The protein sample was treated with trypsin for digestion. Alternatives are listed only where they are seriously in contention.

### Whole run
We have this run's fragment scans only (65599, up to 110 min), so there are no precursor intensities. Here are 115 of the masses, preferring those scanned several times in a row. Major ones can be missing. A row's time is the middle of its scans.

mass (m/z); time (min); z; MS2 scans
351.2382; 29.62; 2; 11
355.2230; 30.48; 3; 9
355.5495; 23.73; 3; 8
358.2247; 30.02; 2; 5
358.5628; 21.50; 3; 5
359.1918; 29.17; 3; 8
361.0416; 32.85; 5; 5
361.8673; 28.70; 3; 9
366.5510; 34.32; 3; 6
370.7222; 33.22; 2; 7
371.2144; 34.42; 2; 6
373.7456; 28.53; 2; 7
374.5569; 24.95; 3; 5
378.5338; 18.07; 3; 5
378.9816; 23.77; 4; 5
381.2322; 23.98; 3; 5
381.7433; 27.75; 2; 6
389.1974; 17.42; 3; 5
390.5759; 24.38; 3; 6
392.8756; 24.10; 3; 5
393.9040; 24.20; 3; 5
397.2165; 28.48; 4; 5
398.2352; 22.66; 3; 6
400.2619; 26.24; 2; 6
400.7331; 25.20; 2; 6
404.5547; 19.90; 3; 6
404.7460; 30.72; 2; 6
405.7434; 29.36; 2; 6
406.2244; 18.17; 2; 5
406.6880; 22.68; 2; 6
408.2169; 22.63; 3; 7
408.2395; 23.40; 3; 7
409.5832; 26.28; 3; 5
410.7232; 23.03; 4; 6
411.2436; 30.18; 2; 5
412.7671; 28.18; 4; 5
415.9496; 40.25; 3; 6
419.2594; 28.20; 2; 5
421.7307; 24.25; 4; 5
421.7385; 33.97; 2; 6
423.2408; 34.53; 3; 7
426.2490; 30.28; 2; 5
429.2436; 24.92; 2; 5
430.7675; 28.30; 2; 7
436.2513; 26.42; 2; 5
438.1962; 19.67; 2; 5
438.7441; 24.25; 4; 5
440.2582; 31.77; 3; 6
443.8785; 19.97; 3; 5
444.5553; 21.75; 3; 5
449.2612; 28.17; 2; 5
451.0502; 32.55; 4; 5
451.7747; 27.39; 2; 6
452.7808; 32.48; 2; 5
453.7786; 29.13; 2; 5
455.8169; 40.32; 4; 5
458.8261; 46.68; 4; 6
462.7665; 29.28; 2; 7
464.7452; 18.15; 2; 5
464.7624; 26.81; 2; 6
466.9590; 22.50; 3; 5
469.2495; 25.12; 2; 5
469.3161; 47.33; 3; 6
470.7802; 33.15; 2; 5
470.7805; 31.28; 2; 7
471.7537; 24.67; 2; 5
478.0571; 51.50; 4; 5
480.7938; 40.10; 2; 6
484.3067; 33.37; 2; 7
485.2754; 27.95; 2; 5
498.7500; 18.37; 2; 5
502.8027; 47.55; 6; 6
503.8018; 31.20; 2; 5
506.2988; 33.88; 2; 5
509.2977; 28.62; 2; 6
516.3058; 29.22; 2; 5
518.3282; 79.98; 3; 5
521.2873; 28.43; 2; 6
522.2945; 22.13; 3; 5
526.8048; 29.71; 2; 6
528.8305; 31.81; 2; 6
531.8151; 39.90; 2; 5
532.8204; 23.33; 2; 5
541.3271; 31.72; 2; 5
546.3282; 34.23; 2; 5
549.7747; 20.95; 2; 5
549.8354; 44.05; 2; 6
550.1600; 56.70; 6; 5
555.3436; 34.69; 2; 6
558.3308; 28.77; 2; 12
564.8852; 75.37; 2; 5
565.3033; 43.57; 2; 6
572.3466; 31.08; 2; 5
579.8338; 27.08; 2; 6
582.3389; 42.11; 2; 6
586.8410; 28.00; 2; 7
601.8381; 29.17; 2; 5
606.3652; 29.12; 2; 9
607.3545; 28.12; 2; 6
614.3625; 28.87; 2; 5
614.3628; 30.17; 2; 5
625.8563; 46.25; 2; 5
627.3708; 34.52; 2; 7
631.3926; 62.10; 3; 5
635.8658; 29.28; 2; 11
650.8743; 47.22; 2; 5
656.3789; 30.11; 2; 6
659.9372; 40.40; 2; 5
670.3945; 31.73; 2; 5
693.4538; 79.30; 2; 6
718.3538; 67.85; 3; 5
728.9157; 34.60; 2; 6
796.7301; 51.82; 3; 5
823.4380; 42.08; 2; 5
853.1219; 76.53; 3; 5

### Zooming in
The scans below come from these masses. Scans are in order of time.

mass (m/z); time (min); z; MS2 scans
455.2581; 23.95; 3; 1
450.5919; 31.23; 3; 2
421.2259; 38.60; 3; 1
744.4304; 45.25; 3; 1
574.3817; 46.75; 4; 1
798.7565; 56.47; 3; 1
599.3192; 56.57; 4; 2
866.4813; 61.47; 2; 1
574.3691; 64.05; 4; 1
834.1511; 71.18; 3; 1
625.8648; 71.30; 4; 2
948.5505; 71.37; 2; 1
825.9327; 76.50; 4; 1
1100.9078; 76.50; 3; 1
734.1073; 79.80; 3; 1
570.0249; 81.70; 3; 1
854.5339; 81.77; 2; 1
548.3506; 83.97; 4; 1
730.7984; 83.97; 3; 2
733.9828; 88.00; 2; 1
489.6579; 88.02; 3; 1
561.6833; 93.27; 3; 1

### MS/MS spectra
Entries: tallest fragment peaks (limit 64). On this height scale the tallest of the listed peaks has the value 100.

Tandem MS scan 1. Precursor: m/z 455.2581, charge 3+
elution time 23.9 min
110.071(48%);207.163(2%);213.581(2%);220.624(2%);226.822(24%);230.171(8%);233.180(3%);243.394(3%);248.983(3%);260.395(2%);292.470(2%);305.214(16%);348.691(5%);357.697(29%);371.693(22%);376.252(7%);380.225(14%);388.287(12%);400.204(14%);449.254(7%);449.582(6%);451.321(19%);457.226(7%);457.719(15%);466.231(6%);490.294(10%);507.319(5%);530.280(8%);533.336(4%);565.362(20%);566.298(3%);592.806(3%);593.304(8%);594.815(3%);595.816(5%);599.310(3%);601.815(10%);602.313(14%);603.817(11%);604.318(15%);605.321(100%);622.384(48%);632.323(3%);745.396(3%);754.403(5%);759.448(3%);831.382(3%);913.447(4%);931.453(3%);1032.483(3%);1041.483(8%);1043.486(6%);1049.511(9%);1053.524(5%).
Interpreted peaks:
m/z 451.321: y1 +K[TMTpro]
m/z 565.362: y2 +N
m/z 622.384: y3 +G
m/z 759.448: y4 +H
m/z 380.225: y4²⁺
m/z 376.252: b1 +[TMTpro]-A
m/z 490.294: b3 +GG
m/z 605.321: b4 +D
m/z 371.693: b5²⁺ +H
m/z 400.204: b6²⁺ +G
m/z 913.447: b7 +N
m/z 457.226: b7²⁺
m/z 449.254: parent-H2O³⁺
m/z 449.582: parent-NH3³⁺
m/z 110.071: imm H
m/z 305.214: intact tag
Ranking:
* [TMTpro]-AGGDHGNK[TMTpro] | secure, 99%

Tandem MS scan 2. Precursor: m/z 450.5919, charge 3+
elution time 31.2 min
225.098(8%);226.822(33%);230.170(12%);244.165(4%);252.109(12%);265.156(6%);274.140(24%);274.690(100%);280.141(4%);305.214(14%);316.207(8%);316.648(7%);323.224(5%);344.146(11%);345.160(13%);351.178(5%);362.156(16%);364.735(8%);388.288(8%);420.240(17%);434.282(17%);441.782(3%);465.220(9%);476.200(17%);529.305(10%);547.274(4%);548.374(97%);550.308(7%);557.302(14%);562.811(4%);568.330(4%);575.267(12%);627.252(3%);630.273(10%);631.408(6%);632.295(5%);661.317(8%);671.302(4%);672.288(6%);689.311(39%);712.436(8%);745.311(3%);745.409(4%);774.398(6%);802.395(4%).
Interpreted peaks:
m/z 548.374: y2 +PK[TMTpro]
m/z 274.690: y2²⁺
m/z 225.098: b2 +SH
m/z 362.156: b3 +H
m/z 476.200: b4 +N
m/z 575.267: b5 +V
m/z 632.295: b6 +G
m/z 316.648: b6²⁺
m/z 689.311: b7 +G
m/z 345.160: b7²⁺
m/z 802.395: b8 +L
m/z 344.146: b3-H2O
m/z 671.302: b7-H2O
m/z 672.288: b7-NH3
m/z 547.274: a5
m/z 661.317: a7
m/z 774.398: a8
m/z 252.109: internal-HN
m/z 351.178: internal-HNV
m/z 305.214: intact tag
Ranking:
* SHHNVGGLPK[TMTpro] | secure, 99%

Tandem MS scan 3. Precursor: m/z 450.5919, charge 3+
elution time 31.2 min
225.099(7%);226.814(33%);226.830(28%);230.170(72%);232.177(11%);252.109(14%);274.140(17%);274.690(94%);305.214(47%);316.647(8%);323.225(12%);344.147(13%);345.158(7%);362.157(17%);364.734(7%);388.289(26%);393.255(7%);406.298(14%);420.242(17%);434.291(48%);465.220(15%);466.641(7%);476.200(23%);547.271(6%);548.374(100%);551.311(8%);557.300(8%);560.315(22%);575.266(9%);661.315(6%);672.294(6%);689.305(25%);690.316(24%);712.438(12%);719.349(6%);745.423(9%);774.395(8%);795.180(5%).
Same precursor as scan 2 and at about the same time. Shared peaks include scan 2's b3, b4, b5, b6²⁺, b7, b7²⁺, y2 and y2²⁺.
Interpreted peaks:
m/z 548.374: y2 +PK[TMTpro]
m/z 274.690: y2²⁺
m/z 225.099: b2 +SH
m/z 362.157: b3 +H
m/z 476.200: b4 +N
m/z 575.266: b5 +V
m/z 316.647: b6²⁺ +G
m/z 689.305: b7 +G
m/z 345.158: b7²⁺
m/z 434.291: y1-NH3
m/z 344.147: b3-H2O
m/z 672.294: b7-NH3
m/z 547.271: a5
m/z 661.315: a7
m/z 252.109: internal-HN
m/z 305.214: intact tag
Ranking:
* SHHNVGGLPK[TMTpro] | secure, 99%

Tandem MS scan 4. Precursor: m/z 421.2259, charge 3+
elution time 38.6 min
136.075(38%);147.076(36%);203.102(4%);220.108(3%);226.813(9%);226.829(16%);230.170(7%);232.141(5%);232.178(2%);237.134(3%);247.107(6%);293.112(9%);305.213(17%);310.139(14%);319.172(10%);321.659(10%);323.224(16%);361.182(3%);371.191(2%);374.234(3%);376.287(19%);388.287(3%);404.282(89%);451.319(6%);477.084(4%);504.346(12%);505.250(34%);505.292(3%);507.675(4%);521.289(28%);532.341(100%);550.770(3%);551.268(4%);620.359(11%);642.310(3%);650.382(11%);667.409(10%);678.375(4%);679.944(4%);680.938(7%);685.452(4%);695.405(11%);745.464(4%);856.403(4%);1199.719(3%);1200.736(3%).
Interpreted peaks:
m/z 232.141: y2 +GR
m/z 319.172: y3 +S
m/z 505.250: y4 +W
m/z 642.310: y5 +H
m/z 321.659: y5²⁺
m/z 371.191: y6²⁺ +V
m/z 856.403: y7 +D
m/z 521.289: b2 +[TMTpro]-TD
m/z 620.359: b3 +V
m/z 305.213: intact tag
Ranking:
* [TMTpro]-TDVHWSGR | secure, 99%

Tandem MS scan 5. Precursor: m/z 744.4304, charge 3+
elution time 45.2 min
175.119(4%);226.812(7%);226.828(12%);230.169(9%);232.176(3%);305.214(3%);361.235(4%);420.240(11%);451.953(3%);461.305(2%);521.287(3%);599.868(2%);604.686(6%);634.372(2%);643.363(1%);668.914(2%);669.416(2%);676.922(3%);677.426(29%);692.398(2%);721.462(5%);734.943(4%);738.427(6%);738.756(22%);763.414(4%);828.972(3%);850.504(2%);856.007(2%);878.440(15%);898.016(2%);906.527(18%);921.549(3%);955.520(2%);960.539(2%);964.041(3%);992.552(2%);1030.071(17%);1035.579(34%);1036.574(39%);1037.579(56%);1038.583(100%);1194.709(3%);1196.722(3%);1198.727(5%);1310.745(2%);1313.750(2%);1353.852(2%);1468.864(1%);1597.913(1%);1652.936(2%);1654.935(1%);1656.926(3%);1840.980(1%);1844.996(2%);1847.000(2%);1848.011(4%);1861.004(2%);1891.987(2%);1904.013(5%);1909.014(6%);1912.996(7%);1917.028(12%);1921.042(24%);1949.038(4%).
Interpreted peaks:
m/z 175.119: y1 +R
m/z 721.462: y3 +NK[TMTpro]
m/z 361.235: y3²⁺
m/z 850.504: y4 +E
m/z 921.549: y5 +A
m/z 1353.852: y6 +K[TMTpro]
m/z 677.426: y6²⁺
m/z 1468.864: y7 +D
m/z 734.943: y7²⁺
m/z 1597.913: y8 +E
m/z 856.007: y9²⁺ +L
m/z 906.527: y10²⁺ +T
m/z 604.686: y10³⁺
m/z 420.240: b1 +[TMTpro]-D
m/z 521.287: b2 +T
m/z 634.372: b3 +L
m/z 763.414: b4 +E
m/z 878.440: b5 +D
m/z 1310.745: b6 +K[TMTpro]
m/z 668.914: y6-NH3²⁺
m/z 898.016: y10-NH3²⁺
m/z 738.427: parent-H2O³⁺
m/z 738.756: parent-NH3³⁺
m/z 305.214: intact tag
m/z 669.416: y6-NH3²⁺ isotope
Ranking:
* [TMTpro]-DTLEDK[TMTpro]AENK[TMTpro]R | secure, 99%

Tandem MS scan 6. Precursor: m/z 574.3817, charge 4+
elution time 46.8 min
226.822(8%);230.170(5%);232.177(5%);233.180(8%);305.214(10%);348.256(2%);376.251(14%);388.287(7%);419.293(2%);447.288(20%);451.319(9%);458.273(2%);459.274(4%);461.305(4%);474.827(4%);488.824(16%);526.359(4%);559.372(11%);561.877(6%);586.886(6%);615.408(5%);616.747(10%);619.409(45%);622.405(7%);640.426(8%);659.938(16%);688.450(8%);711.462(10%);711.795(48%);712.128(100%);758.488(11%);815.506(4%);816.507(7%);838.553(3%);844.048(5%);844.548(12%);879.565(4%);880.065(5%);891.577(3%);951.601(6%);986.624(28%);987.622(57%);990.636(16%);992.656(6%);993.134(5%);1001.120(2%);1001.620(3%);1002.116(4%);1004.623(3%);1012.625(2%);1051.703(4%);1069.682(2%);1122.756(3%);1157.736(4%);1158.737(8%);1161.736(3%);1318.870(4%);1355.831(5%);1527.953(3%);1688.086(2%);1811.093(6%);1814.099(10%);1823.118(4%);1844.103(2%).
Interpreted peaks:
m/z 451.319: y1 +K[TMTpro]
m/z 619.409: y3 +PA
m/z 1051.703: y4 +K[TMTpro]
m/z 526.359: y4²⁺
m/z 1122.756: y5 +A
m/z 561.877: y5²⁺
m/z 1318.870: y7 +PV
m/z 659.938: y7²⁺
m/z 616.747: y9³⁺ +PK[TMTpro]
m/z 640.426: y10³⁺ +A
m/z 376.251: b1 +[TMTpro]-A
m/z 447.288: b2 +A
m/z 488.824: b4²⁺ +PK[TMTpro]
m/z 586.886: b6²⁺ +PV
m/z 622.405: b7²⁺ +A
m/z 838.553: b8²⁺ +K[TMTpro]
m/z 559.372: b8³⁺
m/z 615.408: b10³⁺ +PA
m/z 348.256: a1
m/z 419.293: a2
m/z 305.214: intact tag
Ranking:
* [TMTpro]-AAPK[TMTpro]PVAK[TMTpro]PAK[TMTpro] | secure, 99%

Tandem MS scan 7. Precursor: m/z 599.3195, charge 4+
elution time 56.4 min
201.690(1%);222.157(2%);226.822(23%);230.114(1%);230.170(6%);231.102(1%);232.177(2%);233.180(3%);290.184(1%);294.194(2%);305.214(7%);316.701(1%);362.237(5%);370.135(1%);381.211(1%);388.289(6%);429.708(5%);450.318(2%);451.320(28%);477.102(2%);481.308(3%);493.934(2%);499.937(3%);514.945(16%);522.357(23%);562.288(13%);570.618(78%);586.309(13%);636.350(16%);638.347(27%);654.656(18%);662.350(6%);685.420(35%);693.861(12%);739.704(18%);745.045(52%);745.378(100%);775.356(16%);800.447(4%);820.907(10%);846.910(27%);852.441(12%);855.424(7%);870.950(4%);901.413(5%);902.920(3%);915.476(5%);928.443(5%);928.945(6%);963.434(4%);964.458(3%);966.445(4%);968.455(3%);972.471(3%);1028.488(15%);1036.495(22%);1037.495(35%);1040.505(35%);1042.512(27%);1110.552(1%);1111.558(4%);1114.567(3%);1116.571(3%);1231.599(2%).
Interpreted peaks:
m/z 451.320: y1 +K[TMTpro]
m/z 522.357: y2 +A
m/z 685.420: y3 +Y
m/z 800.447: y4 +D
m/z 915.476: y5 +D
m/z 636.350: y8²⁺ +SLR
m/z 693.861: y9²⁺ +D
m/z 514.945: y10³⁺ +R
m/z 586.309: y12³⁺ +VD
m/z 362.237: b1 +[TMTpro]-G
m/z 638.347: b3 +FE
m/z 852.441: b5 +VD
m/z 562.288: b7²⁺ +RD
m/z 662.350: b9²⁺ +SL
m/z 493.934: b10³⁺ +R
m/z 855.424: b12²⁺ +DD
m/z 570.618: b12³⁺
m/z 972.471: b14²⁺ +YA
m/z 820.907: y11-NH3²⁺
m/z 846.910: b12-NH3²⁺
m/z 928.443: b13-NH3²⁺
m/z 481.308: a2
m/z 305.214: intact tag
m/z 928.945: b13-NH3²⁺ isotope
Ranking:
* [TMTpro]-GFEVDRDSLRDDYAK[TMTpro] | secure, 99%

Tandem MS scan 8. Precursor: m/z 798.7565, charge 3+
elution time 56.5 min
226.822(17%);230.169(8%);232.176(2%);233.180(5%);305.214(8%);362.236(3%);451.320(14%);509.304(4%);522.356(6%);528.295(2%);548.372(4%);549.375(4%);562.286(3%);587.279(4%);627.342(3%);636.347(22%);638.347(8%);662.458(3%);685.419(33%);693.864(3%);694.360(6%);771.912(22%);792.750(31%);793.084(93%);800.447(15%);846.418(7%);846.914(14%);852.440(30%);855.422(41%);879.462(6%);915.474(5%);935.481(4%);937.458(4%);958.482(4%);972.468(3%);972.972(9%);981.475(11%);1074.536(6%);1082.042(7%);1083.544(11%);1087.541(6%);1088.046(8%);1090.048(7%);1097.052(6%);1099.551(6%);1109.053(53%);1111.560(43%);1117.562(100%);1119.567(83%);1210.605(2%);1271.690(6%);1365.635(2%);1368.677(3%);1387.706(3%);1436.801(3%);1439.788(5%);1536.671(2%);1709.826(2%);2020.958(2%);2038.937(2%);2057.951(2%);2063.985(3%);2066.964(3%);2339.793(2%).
Same neutral mass as scan 7, at another charge and at about the same time. Recurring here: scan 7's b14²⁺, y1, y2, y3, y4, y5, y8²⁺ and y9²⁺.
Interpreted peaks:
m/z 451.320: y1 +K[TMTpro]
m/z 522.356: y2 +A
m/z 685.419: y3 +Y
m/z 800.447: y4 +D
m/z 915.474: y5 +D
m/z 1271.690: y8 +SLR
m/z 636.347: y8²⁺
m/z 693.864: y9²⁺ +D
m/z 771.912: y10²⁺ +R
m/z 362.236: b1 +[TMTpro]-G
m/z 509.304: b2 +F
m/z 638.347: b3 +E
m/z 852.440: b5 +VD
m/z 562.286: b7²⁺ +RD
m/z 1210.605: b8 +S
m/z 1709.826: b12
m/z 855.422: b12²⁺
m/z 972.468: b14²⁺ +YA
m/z 627.342: y8-H2O²⁺
m/z 846.418: b12-H2O²⁺
m/z 846.914: b12-NH3²⁺
m/z 792.750: parent-H2O³⁺
m/z 793.084: parent-NH3³⁺
m/z 305.214: intact tag
Ranking:
* [TMTpro]-GFEVDRDSLRDDYAK[TMTpro] | secure, 99%

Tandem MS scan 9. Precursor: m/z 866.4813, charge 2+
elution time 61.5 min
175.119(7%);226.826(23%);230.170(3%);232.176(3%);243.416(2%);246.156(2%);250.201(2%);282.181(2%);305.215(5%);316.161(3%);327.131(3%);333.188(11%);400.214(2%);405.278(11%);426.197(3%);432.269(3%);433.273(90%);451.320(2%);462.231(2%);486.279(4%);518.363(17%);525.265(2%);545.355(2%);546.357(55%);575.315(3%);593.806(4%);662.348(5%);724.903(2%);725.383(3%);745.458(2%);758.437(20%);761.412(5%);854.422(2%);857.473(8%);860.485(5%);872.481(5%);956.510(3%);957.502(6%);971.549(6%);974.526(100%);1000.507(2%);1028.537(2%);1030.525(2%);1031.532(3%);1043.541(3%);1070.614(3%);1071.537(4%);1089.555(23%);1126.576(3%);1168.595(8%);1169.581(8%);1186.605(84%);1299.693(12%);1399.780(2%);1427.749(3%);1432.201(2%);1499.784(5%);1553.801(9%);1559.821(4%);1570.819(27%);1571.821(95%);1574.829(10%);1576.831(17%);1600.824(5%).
Interpreted peaks:
m/z 175.119: y1 +R
m/z 246.156: y2 +A
m/z 333.188: y3 +S
m/z 462.231: y4 +E
m/z 575.315: y5 +L
m/z 662.348: y6 +S
m/z 761.412: y7 +V
m/z 860.485: y8 +V
m/z 974.526: y9 +N
m/z 1089.555: y10 +N[Deamidated]
m/z 1186.605: y11 +P
m/z 593.806: y11²⁺
m/z 1299.693: y12 +I
m/z 433.273: b1 +[TMTpro]-Q
m/z 546.357: b2 +I
m/z 758.437: b4 +PN[Deamidated]
m/z 872.481: b5 +N
m/z 971.549: b6 +V
m/z 1070.614: b7 +V
m/z 1399.780: b10 +SLE
m/z 316.161: y3-NH3
m/z 956.510: y9-H2O
m/z 957.502: y9-NH3
m/z 1071.537: y10-H2O
m/z 1168.595: y11-H2O
m/z 1169.581: y11-NH3
m/z 405.278: a1
m/z 518.363: a2
m/z 857.473: parent-H2O²⁺
m/z 327.131: internal-PN[Deamidated]N
m/z 426.197: internal-PN[Deamidated]NV
m/z 525.265: internal-PN[Deamidated]NVV
m/z 305.215: intact tag
Ranking:
* [TMTpro]-QIPN[Deamidated]NVVSLESAR | secure, 99%

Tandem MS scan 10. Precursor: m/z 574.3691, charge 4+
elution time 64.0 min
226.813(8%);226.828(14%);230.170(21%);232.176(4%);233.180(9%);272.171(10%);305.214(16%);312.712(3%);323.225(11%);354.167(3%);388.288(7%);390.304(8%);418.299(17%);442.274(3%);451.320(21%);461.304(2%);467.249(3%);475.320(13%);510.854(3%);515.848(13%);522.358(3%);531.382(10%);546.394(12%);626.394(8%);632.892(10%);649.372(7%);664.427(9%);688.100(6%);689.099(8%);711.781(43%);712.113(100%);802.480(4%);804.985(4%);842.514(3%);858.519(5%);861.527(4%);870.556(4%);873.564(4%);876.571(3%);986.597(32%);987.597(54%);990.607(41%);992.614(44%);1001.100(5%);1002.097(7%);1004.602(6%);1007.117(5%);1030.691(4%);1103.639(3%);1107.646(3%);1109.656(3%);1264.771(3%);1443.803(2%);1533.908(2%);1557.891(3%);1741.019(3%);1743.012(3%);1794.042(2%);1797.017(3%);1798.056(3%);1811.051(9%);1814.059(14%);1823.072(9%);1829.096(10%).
Interpreted peaks:
m/z 451.320: y1 +K[TMTpro]
m/z 1030.691: y3 +FK[TMTpro]
m/z 515.848: y3²⁺
m/z 626.394: y8³⁺
m/z 418.299: b1 +[TMTpro]-L
m/z 531.382: b2 +L
m/z 510.854: b4²⁺ +GK[TMTpro]
m/z 1264.771: b6 +ED
m/z 632.892: b6²⁺
m/z 390.304: a1
m/z 305.214: intact tag
Ranking:
* [TMTpro]-LLGK[TMTpro]EDFK[TMTpro]K[TMTpro] | uncertain, 60%

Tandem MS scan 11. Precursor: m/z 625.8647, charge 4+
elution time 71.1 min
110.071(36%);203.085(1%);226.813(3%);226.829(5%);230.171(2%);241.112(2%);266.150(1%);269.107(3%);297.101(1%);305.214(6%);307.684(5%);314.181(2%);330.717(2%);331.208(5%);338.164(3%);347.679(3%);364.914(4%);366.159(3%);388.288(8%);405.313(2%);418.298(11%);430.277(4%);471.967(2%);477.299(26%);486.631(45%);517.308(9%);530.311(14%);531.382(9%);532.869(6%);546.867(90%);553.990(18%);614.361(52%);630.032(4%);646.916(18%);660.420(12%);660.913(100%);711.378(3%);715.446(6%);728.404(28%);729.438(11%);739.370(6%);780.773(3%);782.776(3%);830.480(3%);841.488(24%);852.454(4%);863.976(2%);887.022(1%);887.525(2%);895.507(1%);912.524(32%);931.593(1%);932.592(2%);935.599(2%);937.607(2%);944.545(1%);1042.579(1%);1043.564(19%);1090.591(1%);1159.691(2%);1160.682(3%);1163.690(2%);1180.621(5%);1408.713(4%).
Interpreted peaks:
m/z 331.208: y3 +GVR
m/z 430.277: y4 +V
m/z 517.308: y5 +S
m/z 614.361: y6 +P
m/z 307.684: y6²⁺
m/z 728.404: y7 +N
m/z 841.488: y8 +L
m/z 912.524: y9 +A
m/z 1043.564: y10 +M
m/z 1180.621: y11 +H
m/z 1408.713: y13 +PM
m/z 418.298: b1 +[TMTpro]-L
m/z 531.382: b2 +I
m/z 660.420: b3 +E
m/z 546.867: b4²⁺ +K[TMTpro]
m/z 660.913: b6²⁺ +PM
m/z 729.438: b7²⁺ +H
m/z 486.631: b7³⁺
m/z 530.311: b8³⁺ +M
m/z 830.480: b9²⁺ +A
m/z 553.990: b9³⁺
m/z 887.022: b10²⁺ +L
m/z 314.181: y3-NH3
m/z 711.378: y7-NH3
m/z 895.507: y9-NH3
m/z 203.085: internal-MA
m/z 241.112: internal-MH-CO
m/z 269.107: internal-MH
m/z 366.159: internal-PMH
m/z 110.071: imm H
m/z 305.214: intact tag
m/z 887.525: b10²⁺ isotope
Ranking:
* [TMTpro]-LIEK[TMTpro]PMHMALNPSVGVR | secure, 99%

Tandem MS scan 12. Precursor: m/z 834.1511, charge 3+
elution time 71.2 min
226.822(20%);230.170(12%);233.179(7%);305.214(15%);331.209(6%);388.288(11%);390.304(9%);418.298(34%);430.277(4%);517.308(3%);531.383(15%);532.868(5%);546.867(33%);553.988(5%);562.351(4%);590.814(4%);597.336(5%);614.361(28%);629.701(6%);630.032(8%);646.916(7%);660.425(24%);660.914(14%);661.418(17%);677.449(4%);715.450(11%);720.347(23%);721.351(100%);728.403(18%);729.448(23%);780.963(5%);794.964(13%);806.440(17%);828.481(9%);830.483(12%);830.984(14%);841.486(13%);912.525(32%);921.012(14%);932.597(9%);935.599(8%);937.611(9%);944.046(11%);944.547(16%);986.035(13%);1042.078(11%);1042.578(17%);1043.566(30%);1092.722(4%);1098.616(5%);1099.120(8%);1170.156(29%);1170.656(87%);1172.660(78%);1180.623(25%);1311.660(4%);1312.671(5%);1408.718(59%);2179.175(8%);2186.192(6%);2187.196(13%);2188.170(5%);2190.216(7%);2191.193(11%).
Same neutral mass as scan 11, at another charge and at about the same time. Shared peaks include that scan's y5, y6, y7, y8, y9, y10, y11 and y13.
Interpreted peaks:
m/z 331.209: y3 +GVR
m/z 430.277: y4 +V
m/z 517.308: y5 +S
m/z 614.361: y6 +P
m/z 728.403: y7 +N
m/z 841.486: y8 +L
m/z 912.525: y9 +A
m/z 1043.566: y10 +M
m/z 1180.623: y11 +H
m/z 590.814: y11²⁺
m/z 1311.660: y12 +M
m/z 1408.718: y13 +P
m/z 921.012: y14²⁺ +K[TMTpro]
m/z 1042.078: y16²⁺ +IE
m/z 418.298: b1 +[TMTpro]-L
m/z 531.383: b2 +I
m/z 660.425: b3 +E
m/z 1092.722: b4 +K[TMTpro]
m/z 546.867: b4²⁺
m/z 660.914: b6²⁺ +PM
m/z 729.448: b7²⁺ +H
m/z 794.964: b8²⁺ +M
m/z 830.483: b9²⁺ +A
m/z 944.046: b11²⁺ +LN
m/z 597.336: y6-NH3
m/z 390.304: a1
m/z 828.481: parent-NH3³⁺
m/z 562.351: internal-EK[TMTpro]
m/z 305.214: intact tag
m/z 661.418: b6²⁺ isotope
m/z 830.984: b9²⁺ isotope
m/z 944.547: b11²⁺ isotope
m/z 1042.578: y16²⁺ isotope
m/z 1312.671: y12 isotope
Ranking:
* [TMTpro]-LIEK[TMTpro]PMHMALNPSVGVR | secure, 99%

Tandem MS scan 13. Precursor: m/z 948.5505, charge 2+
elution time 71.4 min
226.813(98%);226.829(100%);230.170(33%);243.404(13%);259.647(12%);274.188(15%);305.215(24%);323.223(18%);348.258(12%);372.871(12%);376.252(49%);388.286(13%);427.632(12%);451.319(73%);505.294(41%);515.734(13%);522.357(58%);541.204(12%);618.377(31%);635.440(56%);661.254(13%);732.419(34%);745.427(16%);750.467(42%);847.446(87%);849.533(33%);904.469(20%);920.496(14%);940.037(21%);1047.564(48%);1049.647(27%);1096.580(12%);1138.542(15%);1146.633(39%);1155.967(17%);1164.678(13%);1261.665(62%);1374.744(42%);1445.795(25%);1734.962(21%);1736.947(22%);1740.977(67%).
Interpreted peaks:
m/z 451.319: y1 +K[TMTpro]
m/z 522.357: y2 +A
m/z 635.440: y3 +I
m/z 750.467: y4 +D
m/z 849.533: y5 +V
m/z 1049.647: y7 +TV
m/z 1164.678: y8 +D
m/z 376.252: b1 +[TMTpro]-A
m/z 505.294: b2 +E
m/z 618.377: b3 +L
m/z 732.419: b4 +N
m/z 847.446: b5 +D
m/z 1047.564: b7 +TV
m/z 1146.633: b8 +V
m/z 1261.665: b9 +D
m/z 1374.744: b10 +I
m/z 348.258: a1
m/z 940.037: parent-NH3²⁺
m/z 305.215: intact tag
Ranking:
* [TMTpro]-AELNDTVVDIAK[TMTpro] | secure, 99%

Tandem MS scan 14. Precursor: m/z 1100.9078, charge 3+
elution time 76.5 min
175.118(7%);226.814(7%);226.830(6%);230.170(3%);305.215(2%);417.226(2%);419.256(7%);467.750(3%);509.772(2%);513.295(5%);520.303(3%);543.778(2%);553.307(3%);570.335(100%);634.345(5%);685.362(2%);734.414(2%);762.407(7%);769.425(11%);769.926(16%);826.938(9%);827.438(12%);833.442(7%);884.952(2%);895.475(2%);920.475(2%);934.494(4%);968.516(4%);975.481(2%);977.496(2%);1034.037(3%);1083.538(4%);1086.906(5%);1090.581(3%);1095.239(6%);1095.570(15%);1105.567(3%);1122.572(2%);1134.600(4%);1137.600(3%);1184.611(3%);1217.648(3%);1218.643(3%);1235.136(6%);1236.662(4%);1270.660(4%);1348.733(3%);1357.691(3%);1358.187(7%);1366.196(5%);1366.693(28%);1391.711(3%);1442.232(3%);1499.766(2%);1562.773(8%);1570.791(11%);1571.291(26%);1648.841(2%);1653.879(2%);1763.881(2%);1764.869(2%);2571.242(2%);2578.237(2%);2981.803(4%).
Interpreted peaks:
m/z 175.118: y1 +R
m/z 570.335: y5
m/z 685.362: y6 +D
m/z 513.295: y9²⁺ +LAR
m/z 769.425: y14²⁺
m/z 826.938: y15²⁺ +D
m/z 419.256: b1 +[TMTpro]-N
m/z 520.303: b2 +T
m/z 634.345: b3 +N
m/z 762.407: b4 +Q
m/z 833.442: b5 +A
m/z 934.494: b6 +T
m/z 1122.572: b8 +TS
m/z 1348.733: b10 +IL
m/z 1648.841: b13 +NAD
m/z 1763.881: b14 +D
m/z 1366.196: b23²⁺
m/z 1499.766: b26²⁺ +PAV
m/z 553.307: y5-NH3
m/z 895.475: y8-NH3
m/z 1137.600: y10-NH3
m/z 1236.662: y11-NH3
m/z 1217.648: b9-H2O
m/z 1357.691: b23-NH3²⁺
m/z 734.414: a4
m/z 1095.239: parent-NH3³⁺
m/z 305.215: intact tag
m/z 769.926: y14²⁺ isotope
m/z 827.438: y15²⁺ isotope
m/z 1095.570: parent-NH3³⁺ isotope
m/z 1218.643: b9-H2O isotope
m/z 1358.187: b23-NH3²⁺ isotope
m/z 1764.869: b14 isotope
Ranking:
* [TMTpro]-NTNQATTSILNADDNAVVELARDPAVQR | secure, 99%

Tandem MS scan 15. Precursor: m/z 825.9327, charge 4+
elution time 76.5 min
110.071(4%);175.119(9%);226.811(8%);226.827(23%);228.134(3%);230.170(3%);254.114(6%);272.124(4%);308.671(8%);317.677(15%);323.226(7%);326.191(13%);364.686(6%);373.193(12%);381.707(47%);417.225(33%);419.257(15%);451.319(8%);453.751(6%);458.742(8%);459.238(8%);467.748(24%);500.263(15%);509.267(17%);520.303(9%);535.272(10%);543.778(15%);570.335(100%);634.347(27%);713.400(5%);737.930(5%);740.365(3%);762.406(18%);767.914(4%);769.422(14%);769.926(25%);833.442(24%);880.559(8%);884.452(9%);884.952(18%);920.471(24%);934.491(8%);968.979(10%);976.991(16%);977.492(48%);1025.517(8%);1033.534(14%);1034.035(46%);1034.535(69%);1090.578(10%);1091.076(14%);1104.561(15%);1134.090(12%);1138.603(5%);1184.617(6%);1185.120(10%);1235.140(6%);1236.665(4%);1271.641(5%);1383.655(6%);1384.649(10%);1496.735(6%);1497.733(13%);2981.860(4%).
The same neutral mass as scan 14, at another charge and at about the same time. Recurring here: that scan's b2, b3, b4, b5, b6, y1, y5 and y14²⁺.
Interpreted peaks:
m/z 175.119: y1 +R
m/z 570.335: y5
m/z 769.422: y14²⁺
m/z 884.452: y16²⁺ +DD
m/z 976.991: y18²⁺ +NA
m/z 1033.534: y19²⁺ +L
m/z 419.257: b1 +[TMTpro]-N
m/z 520.303: b2 +T
m/z 634.347: b3 +N
m/z 762.406: b4 +Q
m/z 833.442: b5 +A
m/z 934.491: b6 +T
m/z 1236.665: y11-NH3
m/z 1104.561: b8-H2O
m/z 769.926: y14²⁺ isotope
m/z 884.952: y16²⁺ isotope
Ranking:
* [TMTpro]-NTNQATTSILNADDNAVVELARDPAVQR | probable, 90%

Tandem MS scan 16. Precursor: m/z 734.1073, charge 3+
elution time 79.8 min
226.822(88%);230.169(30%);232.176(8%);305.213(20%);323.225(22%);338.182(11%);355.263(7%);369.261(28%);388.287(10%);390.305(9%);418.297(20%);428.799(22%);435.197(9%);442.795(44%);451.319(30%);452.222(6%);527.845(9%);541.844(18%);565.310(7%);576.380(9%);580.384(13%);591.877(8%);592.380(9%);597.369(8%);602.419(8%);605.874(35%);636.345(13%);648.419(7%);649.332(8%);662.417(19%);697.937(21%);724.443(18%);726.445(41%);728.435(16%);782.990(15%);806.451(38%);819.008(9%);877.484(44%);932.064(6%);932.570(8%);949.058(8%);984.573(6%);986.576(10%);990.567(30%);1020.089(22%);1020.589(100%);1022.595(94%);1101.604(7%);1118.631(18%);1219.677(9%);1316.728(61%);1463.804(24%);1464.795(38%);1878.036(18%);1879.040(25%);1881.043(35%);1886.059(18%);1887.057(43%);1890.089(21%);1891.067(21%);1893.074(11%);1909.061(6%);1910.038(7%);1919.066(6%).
Interpreted peaks:
m/z 338.182: y2 +YR
m/z 452.222: y3 +N
m/z 565.310: y4 +I
m/z 636.345: y5 +A
m/z 806.451: y7 +GL
m/z 877.484: y8 +A
m/z 990.567: y9 +L
m/z 1118.631: y10 +Q
m/z 1219.677: y11 +T
m/z 1316.728: y12 +P
m/z 1463.804: y13 +F
m/z 369.261: b1²⁺ +[TMTpro]-K[TMTpro]
m/z 442.795: b2²⁺ +F
m/z 541.844: b4²⁺ +PT
m/z 605.874: b5²⁺ +Q
m/z 662.417: b6²⁺ +L
m/z 697.937: b7²⁺ +A
m/z 726.445: b8²⁺ +G
m/z 782.990: b9²⁺ +L
m/z 932.064: b12²⁺ +AIN
m/z 435.197: y3-NH3
m/z 1101.604: y10-NH3
m/z 728.435: parent-NH3³⁺
m/z 305.213: intact tag
m/z 932.570: b12²⁺ isotope
m/z 1464.795: y13 isotope
Ranking:
* [TMTpro]-K[TMTpro]FPTQLAGLAINYR | secure, 99%

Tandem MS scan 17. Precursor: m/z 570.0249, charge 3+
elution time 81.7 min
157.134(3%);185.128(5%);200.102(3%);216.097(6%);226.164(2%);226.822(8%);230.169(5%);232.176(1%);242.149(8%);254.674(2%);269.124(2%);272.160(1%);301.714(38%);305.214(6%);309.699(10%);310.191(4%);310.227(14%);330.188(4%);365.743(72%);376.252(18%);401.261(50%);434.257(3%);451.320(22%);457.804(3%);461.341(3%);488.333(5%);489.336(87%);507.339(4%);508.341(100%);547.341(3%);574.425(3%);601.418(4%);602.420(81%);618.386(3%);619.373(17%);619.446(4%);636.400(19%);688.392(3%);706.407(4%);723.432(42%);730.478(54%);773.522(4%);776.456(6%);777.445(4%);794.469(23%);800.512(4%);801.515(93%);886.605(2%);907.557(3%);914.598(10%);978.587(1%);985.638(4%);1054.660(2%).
Interpreted peaks:
m/z 451.320: y1 +K[TMTpro]
m/z 226.164: y1²⁺
m/z 508.341: y2 +G
m/z 254.674: y2²⁺
m/z 636.400: y3 +Q
m/z 723.432: y4 +S
m/z 794.469: y5 +A
m/z 907.557: y6 +L
m/z 978.587: y7 +A
m/z 376.252: b1 +[TMTpro]-A
m/z 489.336: b2 +L
m/z 602.420: b3 +L
m/z 730.478: b4 +Q
m/z 801.515: b5 +A
m/z 914.598: b6 +L
m/z 985.638: b7 +A
m/z 618.386: y3-H2O
m/z 619.373: y3-NH3
m/z 310.191: y3-NH3²⁺
m/z 706.407: y4-NH3
m/z 776.456: y5-H2O
m/z 777.445: y5-NH3
m/z 1054.660: b8-H2O
m/z 461.341: a2
m/z 574.425: a3
m/z 773.522: a5
m/z 886.605: a6
m/z 157.134: internal-AL-CO
m/z 185.128: internal-AL
m/z 200.102: internal-QA
m/z 216.097: internal-SQ
m/z 242.149: internal-LQ
m/z 272.160: internal-LAS
m/z 305.214: intact tag
Ranking:
* [TMTpro]-ALLQALASQGK[TMTpro] | secure, 99%

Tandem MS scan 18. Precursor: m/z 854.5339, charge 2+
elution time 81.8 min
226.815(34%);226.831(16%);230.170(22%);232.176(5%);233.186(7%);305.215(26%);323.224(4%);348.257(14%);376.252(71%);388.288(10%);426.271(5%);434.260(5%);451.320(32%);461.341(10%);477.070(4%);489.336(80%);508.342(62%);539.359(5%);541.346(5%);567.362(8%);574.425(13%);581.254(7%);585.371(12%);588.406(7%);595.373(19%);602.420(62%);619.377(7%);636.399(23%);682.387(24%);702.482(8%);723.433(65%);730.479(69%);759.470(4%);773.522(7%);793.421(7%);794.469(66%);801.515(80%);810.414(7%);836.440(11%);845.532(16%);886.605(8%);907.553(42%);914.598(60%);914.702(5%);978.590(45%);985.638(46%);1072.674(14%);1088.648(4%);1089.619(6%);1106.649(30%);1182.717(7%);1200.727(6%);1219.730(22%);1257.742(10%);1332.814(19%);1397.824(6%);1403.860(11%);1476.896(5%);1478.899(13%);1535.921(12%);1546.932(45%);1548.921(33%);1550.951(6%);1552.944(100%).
The same neutral mass as scan 17, at another charge and at about the same time. The peaks in common include scan 17's b7, y1, y2, y3, y4, y5, y6 and y7.
Interpreted peaks:
m/z 451.320: y1 +K[TMTpro]
m/z 508.342: y2 +G
m/z 636.399: y3 +Q
m/z 723.433: y4 +S
m/z 794.469: y5 +A
m/z 907.553: y6 +L
m/z 978.590: y7 +A
m/z 1106.649: y8 +Q
m/z 1219.730: y9 +L
m/z 1332.814: y10 +L
m/z 376.252: b1 +[TMTpro]-A
m/z 489.336: b2 +L
m/z 602.420: b3 +L
m/z 730.479: b4 +Q
m/z 801.515: b5 +A
m/z 914.598: b6 +L
m/z 985.638: b7 +A
m/z 1072.674: b8 +S
m/z 1200.727: b9 +Q
m/z 1257.742: b10 +G
m/z 619.377: y3-NH3
m/z 1088.648: y8-H2O
m/z 1089.619: y8-NH3
m/z 1182.717: b9-H2O
m/z 348.257: a1
m/z 461.341: a2
m/z 574.425: a3
m/z 702.482: a4
m/z 773.522: a5
m/z 886.605: a6
m/z 845.532: parent-H2O²⁺
m/z 426.271: internal-LLQA
m/z 305.215: intact tag
Ranking:
* [TMTpro]-ALLQALASQGK[TMTpro] | secure, 99%

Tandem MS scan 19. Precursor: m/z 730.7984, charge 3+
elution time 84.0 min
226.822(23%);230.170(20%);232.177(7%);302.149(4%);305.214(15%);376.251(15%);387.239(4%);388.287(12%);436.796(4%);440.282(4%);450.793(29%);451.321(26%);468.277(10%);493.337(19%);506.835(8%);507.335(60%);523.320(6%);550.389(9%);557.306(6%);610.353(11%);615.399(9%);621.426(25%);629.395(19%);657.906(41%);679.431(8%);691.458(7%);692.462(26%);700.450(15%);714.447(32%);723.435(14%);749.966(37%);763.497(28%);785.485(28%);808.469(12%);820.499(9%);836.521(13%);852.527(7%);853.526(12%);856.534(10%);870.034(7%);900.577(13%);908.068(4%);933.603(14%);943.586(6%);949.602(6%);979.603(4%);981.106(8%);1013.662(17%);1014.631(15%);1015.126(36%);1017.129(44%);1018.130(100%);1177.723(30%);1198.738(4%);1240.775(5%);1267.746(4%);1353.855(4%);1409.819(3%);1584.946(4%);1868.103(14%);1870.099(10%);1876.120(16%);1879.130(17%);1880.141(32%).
Interpreted peaks:
m/z 451.321: y1 +K[TMTpro]
m/z 621.426: y3 +IG
m/z 692.462: y4 +A
m/z 763.497: y5 +A
m/z 933.603: y7 +GI
m/z 1177.723: y9 +PF
m/z 468.277: b1 +[TMTpro]-Y
m/z 900.577: b2 +K[TMTpro]
m/z 450.793: b2²⁺
m/z 1013.662: b3 +I
m/z 507.335: b3²⁺
m/z 629.395: b5²⁺ +PF
m/z 657.906: b6²⁺ +G
m/z 714.447: b7²⁺ +I
m/z 749.966: b8²⁺ +A
m/z 785.485: b9²⁺ +A
m/z 440.282: a1
m/z 302.149: internal-PFG
m/z 557.306: internal-PFGIAA
m/z 305.214: intact tag
Ranking:
* [TMTpro]-YK[TMTpro]IPFGIAAIGK[TMTpro] | secure, 99%

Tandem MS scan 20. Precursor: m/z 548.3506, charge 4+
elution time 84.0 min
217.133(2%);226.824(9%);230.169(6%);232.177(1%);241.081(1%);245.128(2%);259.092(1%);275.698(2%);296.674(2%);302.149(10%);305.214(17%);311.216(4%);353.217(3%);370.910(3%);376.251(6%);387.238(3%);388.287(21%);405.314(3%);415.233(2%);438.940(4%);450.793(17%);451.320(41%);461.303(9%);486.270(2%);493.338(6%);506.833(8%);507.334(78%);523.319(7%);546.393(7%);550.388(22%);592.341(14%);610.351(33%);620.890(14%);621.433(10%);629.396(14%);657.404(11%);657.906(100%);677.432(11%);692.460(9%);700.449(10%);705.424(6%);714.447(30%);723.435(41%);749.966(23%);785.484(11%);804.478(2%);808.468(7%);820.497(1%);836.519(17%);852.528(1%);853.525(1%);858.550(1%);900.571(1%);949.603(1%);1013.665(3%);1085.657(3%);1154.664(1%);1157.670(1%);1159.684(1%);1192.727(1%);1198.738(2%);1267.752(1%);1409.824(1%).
The same neutral mass as scan 19, at another charge and at about the same time. Shared peaks include that scan's b3²⁺, b5²⁺, b6²⁺, b7²⁺, b8²⁺, b9²⁺, y1 and y4.
Interpreted peaks:
m/z 451.320: y1 +K[TMTpro]
m/z 311.216: y3²⁺ +IG
m/z 692.460: y4 +A
m/z 900.571: b2 +[TMTpro]-YK[TMTpro]
m/z 450.793: b2²⁺
m/z 1013.665: b3 +I
m/z 507.334: b3²⁺
m/z 629.396: b5²⁺ +PF
m/z 657.906: b6²⁺ +G
m/z 714.447: b7²⁺ +I
m/z 749.966: b8²⁺ +A
m/z 785.484: b9²⁺ +A
m/z 217.133: internal-PF-CO
m/z 245.128: internal-PF
m/z 302.149: internal-PFG
m/z 415.233: internal-IPFG
m/z 486.270: internal-PFGIA
m/z 546.393: internal-K[TMTpro]I
m/z 305.214: intact tag
Ranking:
* [TMTpro]-YK[TMTpro]IPFGIAAIGK[TMTpro] | secure, 98%
Probable co-eluting peptide: [TMTpro]-AFSILLK[TMTpro]EEVK[TMTpro], charge 4, m/z 548.10; its peaks: b2 523.319, y2 550.388, b3 610.351, b4 723.435, y4 808.468, b5 836.519, b6 949.603

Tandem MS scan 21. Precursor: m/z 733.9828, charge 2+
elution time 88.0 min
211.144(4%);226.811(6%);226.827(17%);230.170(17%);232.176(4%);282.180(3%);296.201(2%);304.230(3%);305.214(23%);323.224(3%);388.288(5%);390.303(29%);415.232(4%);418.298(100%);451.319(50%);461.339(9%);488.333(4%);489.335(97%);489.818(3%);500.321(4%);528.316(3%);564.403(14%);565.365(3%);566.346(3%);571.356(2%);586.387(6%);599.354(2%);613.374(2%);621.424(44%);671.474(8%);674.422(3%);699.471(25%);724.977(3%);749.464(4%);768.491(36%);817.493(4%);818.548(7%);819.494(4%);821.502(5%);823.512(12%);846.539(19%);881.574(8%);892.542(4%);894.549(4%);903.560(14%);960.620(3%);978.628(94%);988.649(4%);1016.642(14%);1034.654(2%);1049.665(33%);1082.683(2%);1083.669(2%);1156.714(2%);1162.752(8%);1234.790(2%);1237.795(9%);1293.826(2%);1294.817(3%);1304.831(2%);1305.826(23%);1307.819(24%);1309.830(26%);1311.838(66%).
Interpreted peaks:
m/z 451.319: y1 +K[TMTpro]
m/z 564.403: y2 +L
m/z 621.424: y3 +G
m/z 768.491: y4 +F
m/z 881.574: y5 +L
m/z 978.628: y6 +P
m/z 489.818: y6²⁺
m/z 1049.665: y7 +A
m/z 418.298: b1 +[TMTpro]-L
m/z 489.335: b2 +A
m/z 586.387: b3 +P
m/z 699.471: b4 +L
m/z 846.539: b5 +F
m/z 903.560: b6 +G
m/z 1016.642: b7 +L
m/z 390.303: a1
m/z 461.339: a2
m/z 671.474: a4
m/z 818.548: a5
m/z 988.649: a7
m/z 724.977: parent-H2O²⁺
m/z 211.144: internal-PL
m/z 282.180: internal-APL
m/z 415.232: internal-PLFG
m/z 528.316: internal-PLFGL
m/z 305.214: intact tag
Ranking:
* [TMTpro]-LAPLFGLK[TMTpro] | secure, 99%

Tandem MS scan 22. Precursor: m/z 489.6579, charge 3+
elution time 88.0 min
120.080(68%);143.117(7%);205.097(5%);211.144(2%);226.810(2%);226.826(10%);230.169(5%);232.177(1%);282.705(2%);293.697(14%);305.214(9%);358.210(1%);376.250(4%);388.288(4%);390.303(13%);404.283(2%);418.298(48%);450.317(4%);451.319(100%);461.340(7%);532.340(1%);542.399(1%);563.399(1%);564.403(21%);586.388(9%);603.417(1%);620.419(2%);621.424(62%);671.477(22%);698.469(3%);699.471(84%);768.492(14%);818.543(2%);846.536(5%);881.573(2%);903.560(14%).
Same neutral mass as scan 21, in a different charge state and at about the same time. Recurring here: scan 21's b4, b5, b6, y1, y2, y3, y4 and y5.
Interpreted peaks:
m/z 451.319: y1 +K[TMTpro]
m/z 564.403: y2 +L
m/z 282.705: y2²⁺
m/z 621.424: y3 +G
m/z 768.492: y4 +F
m/z 881.573: y5 +L
m/z 418.298: b1 +[TMTpro]-L
m/z 586.388: b3 +AP
m/z 699.471: b4 +L
m/z 846.536: b5 +F
m/z 903.560: b6 +G
m/z 603.417: y3-H2O
m/z 390.303: a1
m/z 461.340: a2
m/z 671.477: a4
m/z 818.543: a5
m/z 205.097: internal-FG
m/z 211.144: internal-PL
m/z 358.210: internal-PLF
m/z 120.080: imm F
m/z 305.214: intact tag
Ranking:
* [TMTpro]-LAPLFGLK[TMTpro] | secure, 99%

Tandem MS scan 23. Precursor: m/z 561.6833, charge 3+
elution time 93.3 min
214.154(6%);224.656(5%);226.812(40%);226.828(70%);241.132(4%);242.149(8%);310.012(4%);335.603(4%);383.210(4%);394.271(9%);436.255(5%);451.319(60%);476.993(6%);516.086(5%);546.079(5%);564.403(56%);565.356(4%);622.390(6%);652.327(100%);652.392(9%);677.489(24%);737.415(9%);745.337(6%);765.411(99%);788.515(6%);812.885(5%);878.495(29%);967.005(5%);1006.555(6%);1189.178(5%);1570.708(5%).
Interpreted peaks:
m/z 451.319: y1 +K[TMTpro]
m/z 564.403: y2 +L
m/z 677.489: y3 +L
m/z 436.255: b1 +[TMTpro]-M
m/z 652.327: b3 +TD
m/z 765.411: b4 +L
m/z 878.495: b5 +L
m/z 1006.555: b6 +Q
m/z 788.515: y4-NH3
m/z 565.356: y7-NH3²⁺
m/z 737.415: a4
m/z 214.154: internal-LQ-CO
m/z 242.149: internal-LQ
Ranking:
* [TMTpro]-MTDLLQLLK[TMTpro] | secure, 99%

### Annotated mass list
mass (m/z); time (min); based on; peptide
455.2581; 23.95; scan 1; [TMTpro]-AGGDHGNK[TMTpro]
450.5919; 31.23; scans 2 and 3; SHHNVGGLPK[TMTpro]
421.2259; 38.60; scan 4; [TMTpro]-TDVHWSGR
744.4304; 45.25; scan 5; [TMTpro]-DTLEDK[TMTpro]AENK[TMTpro]R
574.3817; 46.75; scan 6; [TMTpro]-AAPK[TMTpro]PVAK[TMTpro]PAK[TMTpro]
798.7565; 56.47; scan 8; [TMTpro]-GFEVDRDSLRDDYAK[TMTpro]
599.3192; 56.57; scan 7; [TMTpro]-GFEVDRDSLRDDYAK[TMTpro]
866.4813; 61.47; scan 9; [TMTpro]-QIPN[Deamidated]NVVSLESAR
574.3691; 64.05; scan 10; [TMTpro]-LLGK[TMTpro]EDFK[TMTpro]K[TMTpro] (uncertain)
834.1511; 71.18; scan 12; [TMTpro]-LIEK[TMTpro]PMHMALNPSVGVR
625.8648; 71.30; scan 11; [TMTpro]-LIEK[TMTpro]PMHMALNPSVGVR
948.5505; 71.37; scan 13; [TMTpro]-AELNDTVVDIAK[TMTpro]
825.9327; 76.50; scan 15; [TMTpro]-NTNQATTSILNADDNAVVELARDPAVQR
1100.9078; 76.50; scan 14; [TMTpro]-NTNQATTSILNADDNAVVELARDPAVQR
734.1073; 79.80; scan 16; [TMTpro]-K[TMTpro]FPTQLAGLAINYR
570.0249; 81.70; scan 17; [TMTpro]-ALLQALASQGK[TMTpro]
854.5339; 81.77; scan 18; [TMTpro]-ALLQALASQGK[TMTpro]
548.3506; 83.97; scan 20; [TMTpro]-YK[TMTpro]IPFGIAAIGK[TMTpro]
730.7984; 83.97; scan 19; [TMTpro]-YK[TMTpro]IPFGIAAIGK[TMTpro]
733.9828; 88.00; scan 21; [TMTpro]-LAPLFGLK[TMTpro]
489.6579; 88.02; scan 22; [TMTpro]-LAPLFGLK[TMTpro]
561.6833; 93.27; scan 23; [TMTpro]-MTDLLQLLK[TMTpro]